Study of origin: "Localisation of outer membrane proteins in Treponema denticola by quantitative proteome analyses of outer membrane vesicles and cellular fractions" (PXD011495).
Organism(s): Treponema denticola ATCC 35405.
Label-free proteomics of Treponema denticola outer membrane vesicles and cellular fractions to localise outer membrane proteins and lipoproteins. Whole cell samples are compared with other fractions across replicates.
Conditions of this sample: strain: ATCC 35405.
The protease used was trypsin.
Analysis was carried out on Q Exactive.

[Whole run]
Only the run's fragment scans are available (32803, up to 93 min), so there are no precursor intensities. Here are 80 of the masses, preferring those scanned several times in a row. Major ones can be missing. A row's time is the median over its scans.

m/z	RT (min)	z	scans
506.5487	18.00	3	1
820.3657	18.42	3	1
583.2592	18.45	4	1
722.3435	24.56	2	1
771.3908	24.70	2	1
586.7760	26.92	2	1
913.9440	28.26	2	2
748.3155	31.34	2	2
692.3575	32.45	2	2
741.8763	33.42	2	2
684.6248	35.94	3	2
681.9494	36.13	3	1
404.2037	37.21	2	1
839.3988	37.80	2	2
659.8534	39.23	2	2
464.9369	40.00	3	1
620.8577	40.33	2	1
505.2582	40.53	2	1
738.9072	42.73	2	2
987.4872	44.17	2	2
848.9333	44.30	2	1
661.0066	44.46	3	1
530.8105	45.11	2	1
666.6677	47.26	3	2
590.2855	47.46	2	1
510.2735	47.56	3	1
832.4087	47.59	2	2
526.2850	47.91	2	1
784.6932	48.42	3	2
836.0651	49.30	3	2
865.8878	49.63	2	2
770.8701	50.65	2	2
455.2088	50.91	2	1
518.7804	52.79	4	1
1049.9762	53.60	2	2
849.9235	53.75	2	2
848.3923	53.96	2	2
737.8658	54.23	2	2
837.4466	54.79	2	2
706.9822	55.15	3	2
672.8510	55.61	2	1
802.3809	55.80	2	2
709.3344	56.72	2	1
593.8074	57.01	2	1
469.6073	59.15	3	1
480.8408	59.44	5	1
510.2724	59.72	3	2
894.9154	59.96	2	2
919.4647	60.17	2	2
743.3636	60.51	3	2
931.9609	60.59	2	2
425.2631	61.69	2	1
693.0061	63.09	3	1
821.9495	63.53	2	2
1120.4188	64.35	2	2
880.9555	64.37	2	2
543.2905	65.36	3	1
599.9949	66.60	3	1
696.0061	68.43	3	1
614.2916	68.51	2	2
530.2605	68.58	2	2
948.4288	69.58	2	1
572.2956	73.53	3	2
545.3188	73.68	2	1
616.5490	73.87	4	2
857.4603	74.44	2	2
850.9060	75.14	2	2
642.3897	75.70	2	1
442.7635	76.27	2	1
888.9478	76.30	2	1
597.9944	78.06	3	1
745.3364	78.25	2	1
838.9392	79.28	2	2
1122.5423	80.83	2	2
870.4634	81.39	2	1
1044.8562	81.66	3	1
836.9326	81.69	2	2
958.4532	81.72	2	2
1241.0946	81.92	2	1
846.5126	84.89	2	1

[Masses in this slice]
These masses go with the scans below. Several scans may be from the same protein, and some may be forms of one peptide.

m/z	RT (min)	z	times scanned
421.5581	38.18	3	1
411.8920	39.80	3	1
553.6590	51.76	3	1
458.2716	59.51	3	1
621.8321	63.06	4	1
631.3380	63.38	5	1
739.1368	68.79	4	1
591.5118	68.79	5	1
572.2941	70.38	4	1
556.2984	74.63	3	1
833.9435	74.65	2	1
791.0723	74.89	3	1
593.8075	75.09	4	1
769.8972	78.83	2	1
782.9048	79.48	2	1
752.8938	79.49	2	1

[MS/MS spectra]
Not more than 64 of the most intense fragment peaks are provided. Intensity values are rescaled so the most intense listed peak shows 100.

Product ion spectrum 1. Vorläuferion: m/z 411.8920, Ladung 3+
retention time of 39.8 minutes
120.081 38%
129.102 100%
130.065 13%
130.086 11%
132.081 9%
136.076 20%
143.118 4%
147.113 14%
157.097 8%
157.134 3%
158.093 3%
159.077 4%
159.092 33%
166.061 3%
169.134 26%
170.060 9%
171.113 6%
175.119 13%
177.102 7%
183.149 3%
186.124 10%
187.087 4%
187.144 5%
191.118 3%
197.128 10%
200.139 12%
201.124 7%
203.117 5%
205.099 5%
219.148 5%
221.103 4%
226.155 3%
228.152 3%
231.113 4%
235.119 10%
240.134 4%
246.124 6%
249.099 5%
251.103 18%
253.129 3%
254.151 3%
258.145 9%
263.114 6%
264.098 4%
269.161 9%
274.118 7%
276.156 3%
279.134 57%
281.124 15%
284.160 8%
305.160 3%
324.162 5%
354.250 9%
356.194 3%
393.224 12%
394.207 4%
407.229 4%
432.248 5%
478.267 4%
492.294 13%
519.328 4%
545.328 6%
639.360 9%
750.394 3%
Likeliest peptide: TGKPVSWAKPY [0.55]; else other [0.45]
From: 5'-nucleotidase family protein (TDE_2257, Q73KG1), if the peptide is right
Peak identities:
Y immonium: 136.076
b2: 159.077
W immonium: 159.092
b3-H2O: 269.161
y2: 279.134
int. PVS: 284.160
y5-NH3++: 324.162
y3: 407.229
y4: 478.267

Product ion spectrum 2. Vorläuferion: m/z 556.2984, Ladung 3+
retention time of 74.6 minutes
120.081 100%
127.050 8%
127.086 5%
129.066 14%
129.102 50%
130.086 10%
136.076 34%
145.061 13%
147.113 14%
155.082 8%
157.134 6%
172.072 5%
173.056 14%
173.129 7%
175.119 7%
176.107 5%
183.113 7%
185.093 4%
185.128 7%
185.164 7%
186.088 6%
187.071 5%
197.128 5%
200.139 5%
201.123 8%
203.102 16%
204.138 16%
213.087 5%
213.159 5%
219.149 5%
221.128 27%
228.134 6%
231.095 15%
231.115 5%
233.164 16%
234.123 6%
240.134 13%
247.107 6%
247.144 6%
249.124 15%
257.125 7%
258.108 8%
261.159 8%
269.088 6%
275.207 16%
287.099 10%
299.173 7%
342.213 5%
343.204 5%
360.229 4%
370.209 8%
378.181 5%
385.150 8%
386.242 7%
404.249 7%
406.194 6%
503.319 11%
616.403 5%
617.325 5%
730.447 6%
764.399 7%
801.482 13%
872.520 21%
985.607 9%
Likeliest peptide: DGNFTFLAANIVEKK [0.99]
From: 5'-nucleotidase family protein (TDE_2257, Q73KG1)
Peak identities:
F immonium: 120.081
y1-H2O: 129.102
y1-NH3: 130.086
a2: 145.061
y1: 147.113
b2: 173.056
int. AAN: 257.125
b3-H2O: 269.088
y2: 275.207
b3: 287.099
int. ANI: 299.173
int. LAAN: 370.209
y3-H2O: 386.242
y3: 404.249
y4: 503.319
y5: 616.403
y6: 730.447
y7: 801.482
y8: 872.520
y9: 985.607

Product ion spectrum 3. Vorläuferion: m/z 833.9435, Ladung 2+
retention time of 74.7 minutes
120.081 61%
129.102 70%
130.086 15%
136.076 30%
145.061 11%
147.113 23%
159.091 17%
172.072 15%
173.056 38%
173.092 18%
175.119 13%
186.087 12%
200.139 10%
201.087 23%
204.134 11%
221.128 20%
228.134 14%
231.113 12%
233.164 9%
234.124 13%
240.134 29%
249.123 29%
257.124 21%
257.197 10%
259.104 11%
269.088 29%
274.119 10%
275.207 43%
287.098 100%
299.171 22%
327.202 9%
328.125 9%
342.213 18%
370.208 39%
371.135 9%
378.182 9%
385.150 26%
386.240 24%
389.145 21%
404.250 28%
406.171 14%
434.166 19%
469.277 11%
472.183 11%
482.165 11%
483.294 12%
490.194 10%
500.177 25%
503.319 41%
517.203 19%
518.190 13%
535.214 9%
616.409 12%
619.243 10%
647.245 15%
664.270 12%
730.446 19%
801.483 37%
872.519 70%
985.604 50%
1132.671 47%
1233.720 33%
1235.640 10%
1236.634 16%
The same neutral mass as scan 2, in a different charge state and at about the same time. Recurring here: scan 2's y1, y2, y3, y4, y6, y7, y8 and y9.
Likeliest peptide: DGNFTFLAANIVEKK [0.99]
From: 5'-nucleotidase family protein (TDE_2257, Q73KG1)
Peak identities:
F immonium: 120.081
y1-H2O: 129.102
y1-NH3: 130.086
a2: 145.061
y1: 147.113
int. GN: 172.072
b2: 173.056
int. AN: 186.087
int. NI-CO: 200.139
int. FT-CO: 221.128
int. NI: 228.134
int. FT-H2O: 231.113
int. FT: 249.123
int. AAN: 257.124
y2-H2O: 257.197
a3: 259.104
b3-H2O: 269.088
y2: 275.207
b3: 287.098
int. ANI: 299.171
int. NIV: 327.202
int. LAAN: 370.208
y3-H2O: 386.240
y3: 404.250
a4: 406.171
b4: 434.166
y4: 503.319
b5-H2O: 517.203
b5-NH3: 518.190
b5: 535.214
b6-H2O: 664.270
y6: 730.446
y7: 801.483
y8: 872.519
y9: 985.604
y10: 1132.671
y11: 1233.720

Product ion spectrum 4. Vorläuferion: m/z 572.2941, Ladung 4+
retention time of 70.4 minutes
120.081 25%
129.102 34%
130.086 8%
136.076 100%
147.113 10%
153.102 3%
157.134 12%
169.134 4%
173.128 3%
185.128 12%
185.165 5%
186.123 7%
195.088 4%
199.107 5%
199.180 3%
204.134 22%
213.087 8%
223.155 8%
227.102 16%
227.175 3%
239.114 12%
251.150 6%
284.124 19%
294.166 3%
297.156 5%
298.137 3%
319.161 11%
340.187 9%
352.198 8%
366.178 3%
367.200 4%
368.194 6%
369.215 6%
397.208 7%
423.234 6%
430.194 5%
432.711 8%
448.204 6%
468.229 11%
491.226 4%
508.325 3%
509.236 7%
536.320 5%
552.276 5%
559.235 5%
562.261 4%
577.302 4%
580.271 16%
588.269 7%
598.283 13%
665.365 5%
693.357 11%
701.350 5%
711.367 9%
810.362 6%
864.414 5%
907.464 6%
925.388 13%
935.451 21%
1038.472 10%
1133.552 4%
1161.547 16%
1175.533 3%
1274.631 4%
Likeliest peptide: EGKPDAIIALTHIDSFQEDGK picked at isotope +2 [0.99]
From: 5'-nucleotidase family protein (TDE_2257, Q73KG1)
Peak identities:
F immonium: 120.081
y1-H2O: 129.102
y1-NH3: 130.086
y1: 147.113
y2-H2O: 186.123
y2: 204.134
int. PDA: 284.124
b3-H2O: 297.156
b3-NH3: 298.137
y3: 319.161
int. LTH: 352.198
int. HID: 366.178
int. PDAI: 397.208
int. ALTH: 423.234
y4-H2O: 430.194
y4: 448.204
b5-H2O: 509.236
y5-NH3: 559.235
b6-H2O: 580.271
y10++: 588.269
b6: 598.283
b7-H2O: 693.357
b7: 711.367
y7: 810.362
y8: 925.388
y9: 1038.472
y10: 1175.533

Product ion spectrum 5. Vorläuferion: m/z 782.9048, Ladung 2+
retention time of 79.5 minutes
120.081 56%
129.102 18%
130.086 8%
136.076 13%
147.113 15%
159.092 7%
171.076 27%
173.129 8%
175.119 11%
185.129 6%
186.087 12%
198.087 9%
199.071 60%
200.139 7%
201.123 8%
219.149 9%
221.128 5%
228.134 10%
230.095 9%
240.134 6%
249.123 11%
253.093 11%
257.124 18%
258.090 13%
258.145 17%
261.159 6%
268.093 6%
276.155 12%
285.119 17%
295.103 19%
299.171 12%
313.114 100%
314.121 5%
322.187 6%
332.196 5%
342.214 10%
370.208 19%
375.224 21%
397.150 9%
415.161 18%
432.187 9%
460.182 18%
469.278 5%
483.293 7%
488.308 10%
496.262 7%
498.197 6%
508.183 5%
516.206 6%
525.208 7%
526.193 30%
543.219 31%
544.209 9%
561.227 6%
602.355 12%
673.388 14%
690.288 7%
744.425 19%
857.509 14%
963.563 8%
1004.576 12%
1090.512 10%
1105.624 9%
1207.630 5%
Likeliest peptide: [Delta:H(2)C(2)]-DGNFTFLAANIVEK [0.90]
From: 5'-nucleotidase family protein (TDE_2257, Q73KG1)
Peak identities:
F immonium: 120.081
y1-H2O: 129.102
y1-NH3: 130.086
y1: 147.113
a2: 171.076
int. LA: 185.129
int. AN: 186.087
b2: 199.071
int. NI-CO: 200.139
int. FT-CO: 221.128
int. NI: 228.134
int. FT: 249.123
int. AAN: 257.124
y2-H2O: 258.145
int. FL: 261.159
y2: 276.155
a3: 285.119
b3-H2O: 295.103
int. ANI: 299.171
b3: 313.114
int. FLA: 332.196
int. LAAN: 370.208
y3: 375.224
a4: 432.187
b4: 460.182
y4: 488.308
b5-H2O: 543.219
b5-NH3: 544.209
b5: 561.227
y5: 602.355
y6: 673.388
b6-H2O: 690.288
y7: 744.425
y8: 857.509
y9: 1004.576
y10: 1105.624

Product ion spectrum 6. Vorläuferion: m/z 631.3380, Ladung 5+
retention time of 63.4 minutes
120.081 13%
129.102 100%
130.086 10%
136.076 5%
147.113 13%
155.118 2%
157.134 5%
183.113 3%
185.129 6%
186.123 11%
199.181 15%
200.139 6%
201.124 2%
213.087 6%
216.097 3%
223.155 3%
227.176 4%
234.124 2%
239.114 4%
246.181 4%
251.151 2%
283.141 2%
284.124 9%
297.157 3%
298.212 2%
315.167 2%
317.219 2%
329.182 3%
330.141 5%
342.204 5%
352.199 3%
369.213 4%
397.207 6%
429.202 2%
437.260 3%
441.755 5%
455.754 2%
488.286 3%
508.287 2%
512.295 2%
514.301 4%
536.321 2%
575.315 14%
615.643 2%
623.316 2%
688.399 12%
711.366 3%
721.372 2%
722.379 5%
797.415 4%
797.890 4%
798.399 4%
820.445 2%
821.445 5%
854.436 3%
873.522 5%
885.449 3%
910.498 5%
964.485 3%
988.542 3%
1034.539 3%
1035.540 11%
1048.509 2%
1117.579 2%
Likeliest peptide: AKEGKPDAIIALTHIDSFQEDGKISGNAVK [0.99]
From: 5'-nucleotidase family protein (TDE_2257, Q73KG1)
Peak identities:
F immonium: 120.081
y1-H2O: 129.102
y1-NH3: 130.086
y1: 147.113
b2-NH3: 183.113
b2: 200.139
y2: 246.181
int. PDA: 284.124
int. KEG-H2O: 297.157
int. AII: 298.212
int. KEG: 315.167
y3: 317.219
b3: 329.182
int. SGNA: 330.141
int. LTH: 352.199
int. PDAI: 397.207
y9++: 437.260
b9++: 455.754
y5: 488.286
b10++: 512.295
b5: 514.301
y6: 575.315
y17+++: 615.643
y7: 688.399
b20+++: 722.379
b8: 797.415
y15++: 797.890
y15++ isotope: 798.399
y16++: 854.436
y9: 873.522
b9: 910.498
y18-H2O++: 964.485
y10: 988.542
y11: 1117.579

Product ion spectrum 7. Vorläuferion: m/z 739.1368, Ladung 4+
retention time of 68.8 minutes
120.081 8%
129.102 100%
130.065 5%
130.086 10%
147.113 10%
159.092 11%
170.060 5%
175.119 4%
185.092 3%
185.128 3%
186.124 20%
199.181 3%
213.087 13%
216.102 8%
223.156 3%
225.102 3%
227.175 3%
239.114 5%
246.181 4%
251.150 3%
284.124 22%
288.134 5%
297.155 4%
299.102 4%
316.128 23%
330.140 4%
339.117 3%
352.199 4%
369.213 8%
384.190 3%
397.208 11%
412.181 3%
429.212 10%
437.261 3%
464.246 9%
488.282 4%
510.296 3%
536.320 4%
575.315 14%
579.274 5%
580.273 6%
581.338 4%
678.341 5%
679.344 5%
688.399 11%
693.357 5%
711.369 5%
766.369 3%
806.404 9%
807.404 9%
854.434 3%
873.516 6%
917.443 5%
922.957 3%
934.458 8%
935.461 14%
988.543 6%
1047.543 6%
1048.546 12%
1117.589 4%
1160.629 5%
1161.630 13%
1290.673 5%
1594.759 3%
Compared with scan 6, the neutral mass is about 199.14 Da lighter. Recurring here: that scan's y5, y6, y7, y9, y9++, y10, y11 and y16++. Shifted by that mass: scan 6's b9 to 711.369 (b7 here).
Likeliest peptide: EGKPDAIIALTHIDSFQEDGKISGNAVK [0.90]
From: 5'-nucleotidase family protein (TDE_2257, Q73KG1)
Peak identities:
F immonium: 120.081
y1-H2O: 129.102
y1-NH3: 130.086
y1: 147.113
y2: 246.181
int. PDA: 284.124
b3-H2O: 297.155
int. SGNA: 330.140
int. LTH: 352.199
int. PDAI: 397.208
y9++: 437.261
y5: 488.282
int. PDAII: 510.296
y6: 575.315
b6-H2O: 580.273
y7: 688.399
b7-H2O: 693.357
b7: 711.369
y16++: 854.434
y9: 873.516
y17++: 922.957
y10: 988.543
y11: 1117.589
y15: 1594.759

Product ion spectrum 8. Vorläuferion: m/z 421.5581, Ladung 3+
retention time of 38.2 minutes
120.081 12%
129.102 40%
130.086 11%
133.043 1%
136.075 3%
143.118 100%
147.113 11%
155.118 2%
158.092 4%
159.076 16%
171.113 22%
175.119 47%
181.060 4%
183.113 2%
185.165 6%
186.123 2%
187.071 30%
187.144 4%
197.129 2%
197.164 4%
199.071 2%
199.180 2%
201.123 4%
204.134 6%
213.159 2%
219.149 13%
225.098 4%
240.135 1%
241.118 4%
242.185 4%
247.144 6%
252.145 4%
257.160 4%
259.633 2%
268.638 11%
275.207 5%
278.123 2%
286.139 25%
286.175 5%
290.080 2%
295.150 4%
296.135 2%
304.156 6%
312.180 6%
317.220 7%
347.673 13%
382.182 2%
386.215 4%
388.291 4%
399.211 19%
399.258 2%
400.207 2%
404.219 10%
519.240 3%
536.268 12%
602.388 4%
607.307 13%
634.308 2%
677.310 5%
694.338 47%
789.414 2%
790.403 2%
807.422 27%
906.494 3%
Likeliest peptide: GLDAVLSAHSHR [0.99]
From: 5'-nucleotidase family protein (TDE_2257, Q73KG1)
Peak identities:
a2: 143.118
y1-NH3: 158.092
int. SA: 159.076
b2: 171.113
y1: 175.119
int. LS-H2O: 183.113
int. VL-CO: 185.165
int. DA: 187.071
int. LS: 201.123
int. VL: 213.159
int. HS: 225.098
y4-H2O++: 259.633
y4++: 268.638
int. SAH-H2O: 278.123
b3: 286.139
y2-NH3: 295.150
int. SAH: 296.135
y5++: 304.156
y2: 312.180
y6++: 347.673
y3-NH3: 382.182
y3: 399.211
y7++: 404.219
y4-NH3: 519.240
y4: 536.268
y5: 607.307
y6-NH3: 677.310
y6: 694.338
y7-H2O: 789.414
y7-NH3: 790.403
y7: 807.422
y8: 906.494

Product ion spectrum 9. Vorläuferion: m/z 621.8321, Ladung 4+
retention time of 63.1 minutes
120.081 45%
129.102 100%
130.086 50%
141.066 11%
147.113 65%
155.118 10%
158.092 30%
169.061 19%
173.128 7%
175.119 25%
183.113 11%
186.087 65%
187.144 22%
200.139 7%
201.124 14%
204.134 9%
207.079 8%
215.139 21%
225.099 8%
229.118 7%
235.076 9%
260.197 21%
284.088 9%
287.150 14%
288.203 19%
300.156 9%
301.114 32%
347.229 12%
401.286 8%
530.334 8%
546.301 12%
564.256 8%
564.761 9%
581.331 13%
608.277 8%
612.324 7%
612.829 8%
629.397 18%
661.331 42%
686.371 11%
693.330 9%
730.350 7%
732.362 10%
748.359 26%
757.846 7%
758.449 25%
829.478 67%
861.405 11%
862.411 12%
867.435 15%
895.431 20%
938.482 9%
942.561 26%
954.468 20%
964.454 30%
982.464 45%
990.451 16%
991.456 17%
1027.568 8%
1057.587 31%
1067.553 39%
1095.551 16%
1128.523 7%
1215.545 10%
Likeliest peptide: ADQPRSPPSLRPKDYEVDATLK picked at isotope +1 [0.30]; else AKEGKPDAIIALTHIDSFQEDGK picked at isotope +1 [0.15]; else other [0.55]
More than one peptide fits the precursor and some of the fragments.
Peak identities under the best match:
y1-H2O: 129.102
y1-NH3: 130.086
y1: 147.113
b2-H2O: 169.061
y2: 260.197
y8: 938.482
y18-H2O++: 1027.568

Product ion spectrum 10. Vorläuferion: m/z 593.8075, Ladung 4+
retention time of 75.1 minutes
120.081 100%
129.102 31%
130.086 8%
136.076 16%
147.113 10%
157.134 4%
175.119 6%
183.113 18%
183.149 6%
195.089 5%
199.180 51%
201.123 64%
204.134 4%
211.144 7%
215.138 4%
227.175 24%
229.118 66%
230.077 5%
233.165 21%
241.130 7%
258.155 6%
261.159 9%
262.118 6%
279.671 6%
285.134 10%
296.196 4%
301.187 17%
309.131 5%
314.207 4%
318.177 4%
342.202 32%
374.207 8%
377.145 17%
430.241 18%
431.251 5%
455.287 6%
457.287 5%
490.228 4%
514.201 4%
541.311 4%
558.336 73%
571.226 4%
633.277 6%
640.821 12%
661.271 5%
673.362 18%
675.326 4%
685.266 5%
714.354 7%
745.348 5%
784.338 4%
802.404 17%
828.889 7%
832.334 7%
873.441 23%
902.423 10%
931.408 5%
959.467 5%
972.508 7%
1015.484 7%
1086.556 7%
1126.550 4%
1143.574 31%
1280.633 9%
Likeliest peptide: IDILLFNDFHGNVAEDTRPGK picked at isotope +1 [0.99]
From: 5'-nucleotidase family protein (TDE_2257, Q73KG1)
Peak identities:
F immonium: 120.081
y1-H2O: 129.102
y1-NH3: 130.086
y1: 147.113
int. HG: 195.089
int. IL-CO: 199.180
a2: 201.123
y2: 204.134
int. IL: 227.175
b2: 229.118
int. ND: 230.077
int. LF-CO: 233.165
int. TR: 258.155
int. LF: 261.159
int. FN: 262.118
y5++: 279.671
int. FH: 285.134
y3: 301.187
int. HGN: 309.131
a3: 314.207
b3: 342.202
int. FND: 377.145
b4: 455.287
y4: 457.287
int. LFND: 490.228
int. NDFH: 514.201
y5-NH3: 541.311
y5: 558.336
y12++: 640.821
y6: 673.362
y13++: 714.354
y7: 802.404
y15++: 828.889
y8: 873.441
y16++: 902.423
y9: 972.508
y10: 1086.556
y11-NH3: 1126.550
y11: 1143.574
y12: 1280.633

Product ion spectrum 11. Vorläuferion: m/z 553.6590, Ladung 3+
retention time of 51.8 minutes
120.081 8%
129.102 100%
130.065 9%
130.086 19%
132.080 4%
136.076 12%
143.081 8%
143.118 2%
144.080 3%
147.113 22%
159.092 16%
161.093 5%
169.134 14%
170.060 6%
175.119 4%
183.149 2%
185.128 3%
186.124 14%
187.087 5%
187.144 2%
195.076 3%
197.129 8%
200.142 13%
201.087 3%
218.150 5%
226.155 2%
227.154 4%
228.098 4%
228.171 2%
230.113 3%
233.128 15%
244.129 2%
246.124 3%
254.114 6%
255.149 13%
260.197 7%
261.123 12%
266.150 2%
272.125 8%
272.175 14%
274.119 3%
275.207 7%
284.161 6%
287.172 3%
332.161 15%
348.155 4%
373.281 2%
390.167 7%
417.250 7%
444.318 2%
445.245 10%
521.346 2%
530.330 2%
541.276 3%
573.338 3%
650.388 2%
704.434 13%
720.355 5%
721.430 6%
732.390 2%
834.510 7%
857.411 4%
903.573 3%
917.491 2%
Likeliest peptide: TGKPVSWAKPYAIIK [0.99]
From: 5'-nucleotidase family protein (TDE_2257, Q73KG1)
Peak identities:
y1-H2O: 129.102
y1-NH3: 130.086
Y immonium: 136.076
y1: 147.113
W immonium: 159.092
y3++: 187.144
y2: 260.197
b3: 287.172
y3: 373.281
y4: 444.318
y6: 704.434
y8: 903.573

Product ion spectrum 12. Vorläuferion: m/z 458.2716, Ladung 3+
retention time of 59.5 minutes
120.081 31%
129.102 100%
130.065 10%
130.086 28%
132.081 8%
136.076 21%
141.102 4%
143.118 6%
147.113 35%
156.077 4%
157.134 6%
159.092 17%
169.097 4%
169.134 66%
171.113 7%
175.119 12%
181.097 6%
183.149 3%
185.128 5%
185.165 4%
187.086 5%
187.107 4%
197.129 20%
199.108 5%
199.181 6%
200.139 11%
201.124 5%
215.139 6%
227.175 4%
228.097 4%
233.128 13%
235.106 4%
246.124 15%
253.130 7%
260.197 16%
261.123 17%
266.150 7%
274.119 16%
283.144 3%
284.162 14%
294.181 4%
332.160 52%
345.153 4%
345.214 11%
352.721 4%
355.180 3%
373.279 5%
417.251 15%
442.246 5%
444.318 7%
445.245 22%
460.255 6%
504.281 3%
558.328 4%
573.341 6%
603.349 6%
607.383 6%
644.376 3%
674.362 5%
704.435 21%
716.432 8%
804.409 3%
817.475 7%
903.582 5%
Compared with scan 11, this peptide measures about 286.16 Da lighter. The peaks in common include that scan's y1, y2, y3, y4 and y6.
Likeliest peptide: PVSWAKPYAIIK [0.99]
From: 5'-nucleotidase family protein (TDE_2257, Q73KG1)
Peak identities:
y1-H2O: 129.102
y1-NH3: 130.086
Y immonium: 136.076
y1: 147.113
W immonium: 159.092
a2: 169.134
b2: 197.129
y2: 260.197
b3-H2O: 266.150
b3: 284.162
int. PYA: 332.160
int. SWA: 345.153
y6++: 352.721
y3: 373.279
y4: 444.318
int. PYAI: 445.245
int. AKPY: 460.255
int. PYAII: 558.328
y5: 607.383
y6: 704.435

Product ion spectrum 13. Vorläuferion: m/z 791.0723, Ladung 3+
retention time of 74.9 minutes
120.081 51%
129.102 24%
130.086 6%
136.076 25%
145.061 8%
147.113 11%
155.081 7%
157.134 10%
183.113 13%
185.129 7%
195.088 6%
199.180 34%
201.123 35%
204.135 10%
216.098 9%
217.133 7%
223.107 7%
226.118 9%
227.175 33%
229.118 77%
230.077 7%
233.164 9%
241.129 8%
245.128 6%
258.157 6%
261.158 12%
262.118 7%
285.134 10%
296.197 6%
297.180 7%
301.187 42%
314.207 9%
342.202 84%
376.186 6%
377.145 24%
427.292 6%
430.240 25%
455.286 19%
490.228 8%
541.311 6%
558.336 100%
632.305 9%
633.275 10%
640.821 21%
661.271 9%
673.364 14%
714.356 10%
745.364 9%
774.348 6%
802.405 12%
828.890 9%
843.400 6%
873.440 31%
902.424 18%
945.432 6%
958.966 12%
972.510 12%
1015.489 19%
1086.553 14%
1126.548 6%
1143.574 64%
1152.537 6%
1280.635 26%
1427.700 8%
Likeliest peptide: IDILLFNDFHGNVAEDTRPGK [0.99]
From: 5'-nucleotidase family protein (TDE_2257, Q73KG1)
Peak identities:
F immonium: 120.081
y1-H2O: 129.102
y1-NH3: 130.086
y1: 147.113
int. PG: 155.081
int. HG: 195.088
int. IL-CO: 199.180
a2: 201.123
y2: 204.135
int. IL: 227.175
b2: 229.118
int. ND: 230.077
int. LF-CO: 233.164
int. TR: 258.157
int. LF: 261.158
int. FN: 262.118
int. FH: 285.134
y3: 301.187
a3: 314.207
b3: 342.202
int. FND: 377.145
a4: 427.292
b4: 455.286
int. LFND: 490.228
y5-NH3: 541.311
y5: 558.336
y12-NH3++: 632.305
y12++: 640.821
y6: 673.364
y13++: 714.356
y7: 802.405
y15++: 828.890
y8: 873.440
y16++: 902.424
y17++: 958.966
y9: 972.510
y10: 1086.553
y11-NH3: 1126.548
y11: 1143.574
y12: 1280.635
y13: 1427.700

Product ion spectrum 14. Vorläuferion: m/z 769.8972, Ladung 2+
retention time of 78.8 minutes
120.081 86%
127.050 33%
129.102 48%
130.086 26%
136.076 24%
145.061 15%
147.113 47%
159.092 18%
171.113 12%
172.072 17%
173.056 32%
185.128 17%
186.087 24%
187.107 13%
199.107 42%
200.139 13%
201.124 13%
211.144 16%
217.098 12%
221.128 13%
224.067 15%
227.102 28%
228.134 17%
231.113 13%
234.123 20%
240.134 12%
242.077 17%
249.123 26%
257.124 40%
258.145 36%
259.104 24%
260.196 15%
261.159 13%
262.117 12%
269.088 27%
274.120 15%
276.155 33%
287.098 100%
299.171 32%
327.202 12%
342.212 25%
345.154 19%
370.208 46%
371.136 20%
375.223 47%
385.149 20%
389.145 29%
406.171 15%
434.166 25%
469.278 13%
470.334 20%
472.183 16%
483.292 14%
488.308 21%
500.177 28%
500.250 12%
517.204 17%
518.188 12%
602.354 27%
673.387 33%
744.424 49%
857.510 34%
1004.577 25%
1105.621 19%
Relative to scan 5, this peptide measures about 26.02 Da lighter. The peaks in common include that scan's y3, y4, y5, y6, y7, y8, y9 and y10. Shifted by that mass: that scan's b2 to 173.056, b3 to 287.098, b4 to 434.166.
Likeliest peptide: DGNFTFLAANIVEK [0.99]
From: 5'-nucleotidase family protein (TDE_2257, Q73KG1)
Peak identities:
F immonium: 120.081
y1-H2O: 129.102
y1-NH3: 130.086
a2: 145.061
y1: 147.113
int. GN: 172.072
b2: 173.056
int. LA: 185.128
int. AN: 186.087
int. NI-CO: 200.139
int. FT-CO: 221.128
int. NI: 228.134
int. FT-H2O: 231.113
int. NF-CO: 234.123
int. FT: 249.123
int. AAN: 257.124
y2-H2O: 258.145
a3: 259.104
int. FL: 261.159
int. NF: 262.117
b3-H2O: 269.088
y2: 276.155
b3: 287.098
int. ANI: 299.171
int. NIV: 327.202
int. LAAN: 370.208
y3: 375.223
a4: 406.171
b4: 434.166
y4: 488.308
b5-H2O: 517.204
b5-NH3: 518.188
y5: 602.354
y6: 673.387
y7: 744.424
y8: 857.510
y9: 1004.577
y10: 1105.621

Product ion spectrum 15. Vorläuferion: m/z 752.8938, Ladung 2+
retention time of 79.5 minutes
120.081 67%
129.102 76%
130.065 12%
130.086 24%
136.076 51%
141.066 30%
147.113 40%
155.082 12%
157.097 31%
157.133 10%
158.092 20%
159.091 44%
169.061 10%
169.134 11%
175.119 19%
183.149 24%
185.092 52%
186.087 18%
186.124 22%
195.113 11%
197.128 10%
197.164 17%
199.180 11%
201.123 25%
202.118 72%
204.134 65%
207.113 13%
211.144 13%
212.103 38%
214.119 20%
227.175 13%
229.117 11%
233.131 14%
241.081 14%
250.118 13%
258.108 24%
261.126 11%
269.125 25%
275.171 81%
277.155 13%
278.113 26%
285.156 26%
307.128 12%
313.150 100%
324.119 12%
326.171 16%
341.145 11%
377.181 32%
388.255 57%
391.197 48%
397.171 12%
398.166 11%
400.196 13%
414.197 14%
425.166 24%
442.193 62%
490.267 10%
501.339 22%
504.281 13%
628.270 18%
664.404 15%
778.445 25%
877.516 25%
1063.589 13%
Likeliest peptide: [Delta:H(2)C(2)]-TGQEWVNYLLAGK [0.90]
From: 5'-nucleotidase family protein (TDE_2257, Q73KG1)
Peak identities:
y1-H2O: 129.102
y1-NH3: 130.086
Y immonium: 136.076
y1: 147.113
a2: 157.097
int. GQ-CO: 158.092
W immonium: 159.091
b2: 185.092
int. GQ: 186.087
y2-H2O: 186.124
int. LL-CO: 199.180
y2: 204.134
int. VN: 214.119
int. LL: 227.175
int. NY-CO: 250.118
int. QE: 258.108
y3: 275.171
int. YL: 277.155
int. NY: 278.113
a3: 285.156
b3: 313.150
int. VNY: 377.181
y4: 388.255
int. NYL: 391.197
int. WVN: 400.196
a4: 414.197
b4-NH3: 425.166
b4: 442.193
int. VNYL: 490.267
y5: 501.339
int. NYLL: 504.281
b5: 628.270
y6: 664.404
y7: 778.445
y8: 877.516
y9: 1063.589

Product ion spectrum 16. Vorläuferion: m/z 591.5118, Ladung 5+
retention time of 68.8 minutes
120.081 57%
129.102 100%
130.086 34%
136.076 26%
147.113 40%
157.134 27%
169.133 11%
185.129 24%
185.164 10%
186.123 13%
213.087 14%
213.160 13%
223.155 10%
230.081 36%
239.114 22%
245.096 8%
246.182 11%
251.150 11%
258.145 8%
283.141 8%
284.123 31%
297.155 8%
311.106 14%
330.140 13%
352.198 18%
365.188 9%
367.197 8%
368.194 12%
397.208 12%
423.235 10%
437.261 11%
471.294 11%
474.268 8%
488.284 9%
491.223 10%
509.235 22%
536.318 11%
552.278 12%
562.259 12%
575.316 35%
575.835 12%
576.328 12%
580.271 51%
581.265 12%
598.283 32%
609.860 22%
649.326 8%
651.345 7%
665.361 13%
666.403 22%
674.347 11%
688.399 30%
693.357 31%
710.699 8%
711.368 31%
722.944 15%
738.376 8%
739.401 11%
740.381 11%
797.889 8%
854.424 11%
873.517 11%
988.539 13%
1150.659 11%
Same neutral mass as scan 7, in a different charge state and at about the same time. Recurring here: that scan's y2, y5, y6, y7, y9, y9++, y10 and y16++.
Likeliest peptide: EGKPDAIIALTHIDSFQEDGKISGNAVK [0.99]
From: 5'-nucleotidase family protein (TDE_2257, Q73KG1)
Peak identities:
F immonium: 120.081
y1-H2O: 129.102
y1-NH3: 130.086
y1: 147.113
int. AI-CO: 157.134
int. AI: 185.129
int. GK: 186.123
int. PD: 213.087
int. HI-CO: 223.155
int. TH: 239.114
y2: 246.182
int. HI: 251.150
int. ISG: 258.145
int. PDA: 284.123
b3-H2O: 297.155
int. SGNA: 330.140
int. LTH: 352.198
int. PDAI: 397.208
int. ALTH: 423.235
y9++: 437.261
y5: 488.284
b5-H2O: 509.235
y6: 575.316
b6-H2O: 580.271
b6: 598.283
y18+++: 649.326
y7: 688.399
b7-H2O: 693.357
y20+++: 710.699
b7: 711.368
y14++: 740.381
y15++: 797.889
y16++: 854.424
y9: 873.517
y10: 988.539

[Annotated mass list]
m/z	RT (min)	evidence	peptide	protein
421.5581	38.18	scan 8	GLDAVLSAHSHR	5'-nucleotidase family protein (Q73KG1)
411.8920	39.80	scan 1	TGKPVSWAKPY (uncertain)	5'-nucleotidase family protein (Q73KG1), if the peptide is right
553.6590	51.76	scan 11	TGKPVSWAKPYAIIK	5'-nucleotidase family protein (Q73KG1)
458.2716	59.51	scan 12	PVSWAKPYAIIK	5'-nucleotidase family protein (Q73KG1)
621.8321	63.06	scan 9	ADQPRSPPSLRPKDYEVDATLK picked at isotope +1 (only a guess)	-
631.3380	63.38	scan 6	AKEGKPDAIIALTHIDSFQEDGKISGNAVK	5'-nucleotidase family protein (Q73KG1)
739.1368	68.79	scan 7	EGKPDAIIALTHIDSFQEDGKISGNAVK	5'-nucleotidase family protein (Q73KG1)
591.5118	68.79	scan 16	EGKPDAIIALTHIDSFQEDGKISGNAVK	5'-nucleotidase family protein (Q73KG1)
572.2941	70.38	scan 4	EGKPDAIIALTHIDSFQEDGK picked at isotope +2	5'-nucleotidase family protein (Q73KG1)
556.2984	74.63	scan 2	DGNFTFLAANIVEKK	5'-nucleotidase family protein (Q73KG1)
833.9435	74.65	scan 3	DGNFTFLAANIVEKK	5'-nucleotidase family protein (Q73KG1)
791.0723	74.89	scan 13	IDILLFNDFHGNVAEDTRPGK	5'-nucleotidase family protein (Q73KG1)
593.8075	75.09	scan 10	IDILLFNDFHGNVAEDTRPGK picked at isotope +1	5'-nucleotidase family protein (Q73KG1)
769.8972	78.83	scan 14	DGNFTFLAANIVEK	5'-nucleotidase family protein (Q73KG1)
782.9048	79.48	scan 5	[Delta:H(2)C(2)]-DGNFTFLAANIVEK	5'-nucleotidase family protein (Q73KG1)
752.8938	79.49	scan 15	[Delta:H(2)C(2)]-TGQEWVNYLLAGK	5'-nucleotidase family protein (Q73KG1)

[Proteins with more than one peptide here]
- Scans 2, 3, 4, 5, 6, 7, 8, 10, 11, 12, 13, 14, 15 and 16: 10 peptides of 5'-nucleotidase family protein (TDE_2257, Q73KG1). These scans cover residues 49-69, 147-176, 212-254 and 260-271 of its 533 residues. Scan 1 may belong here too.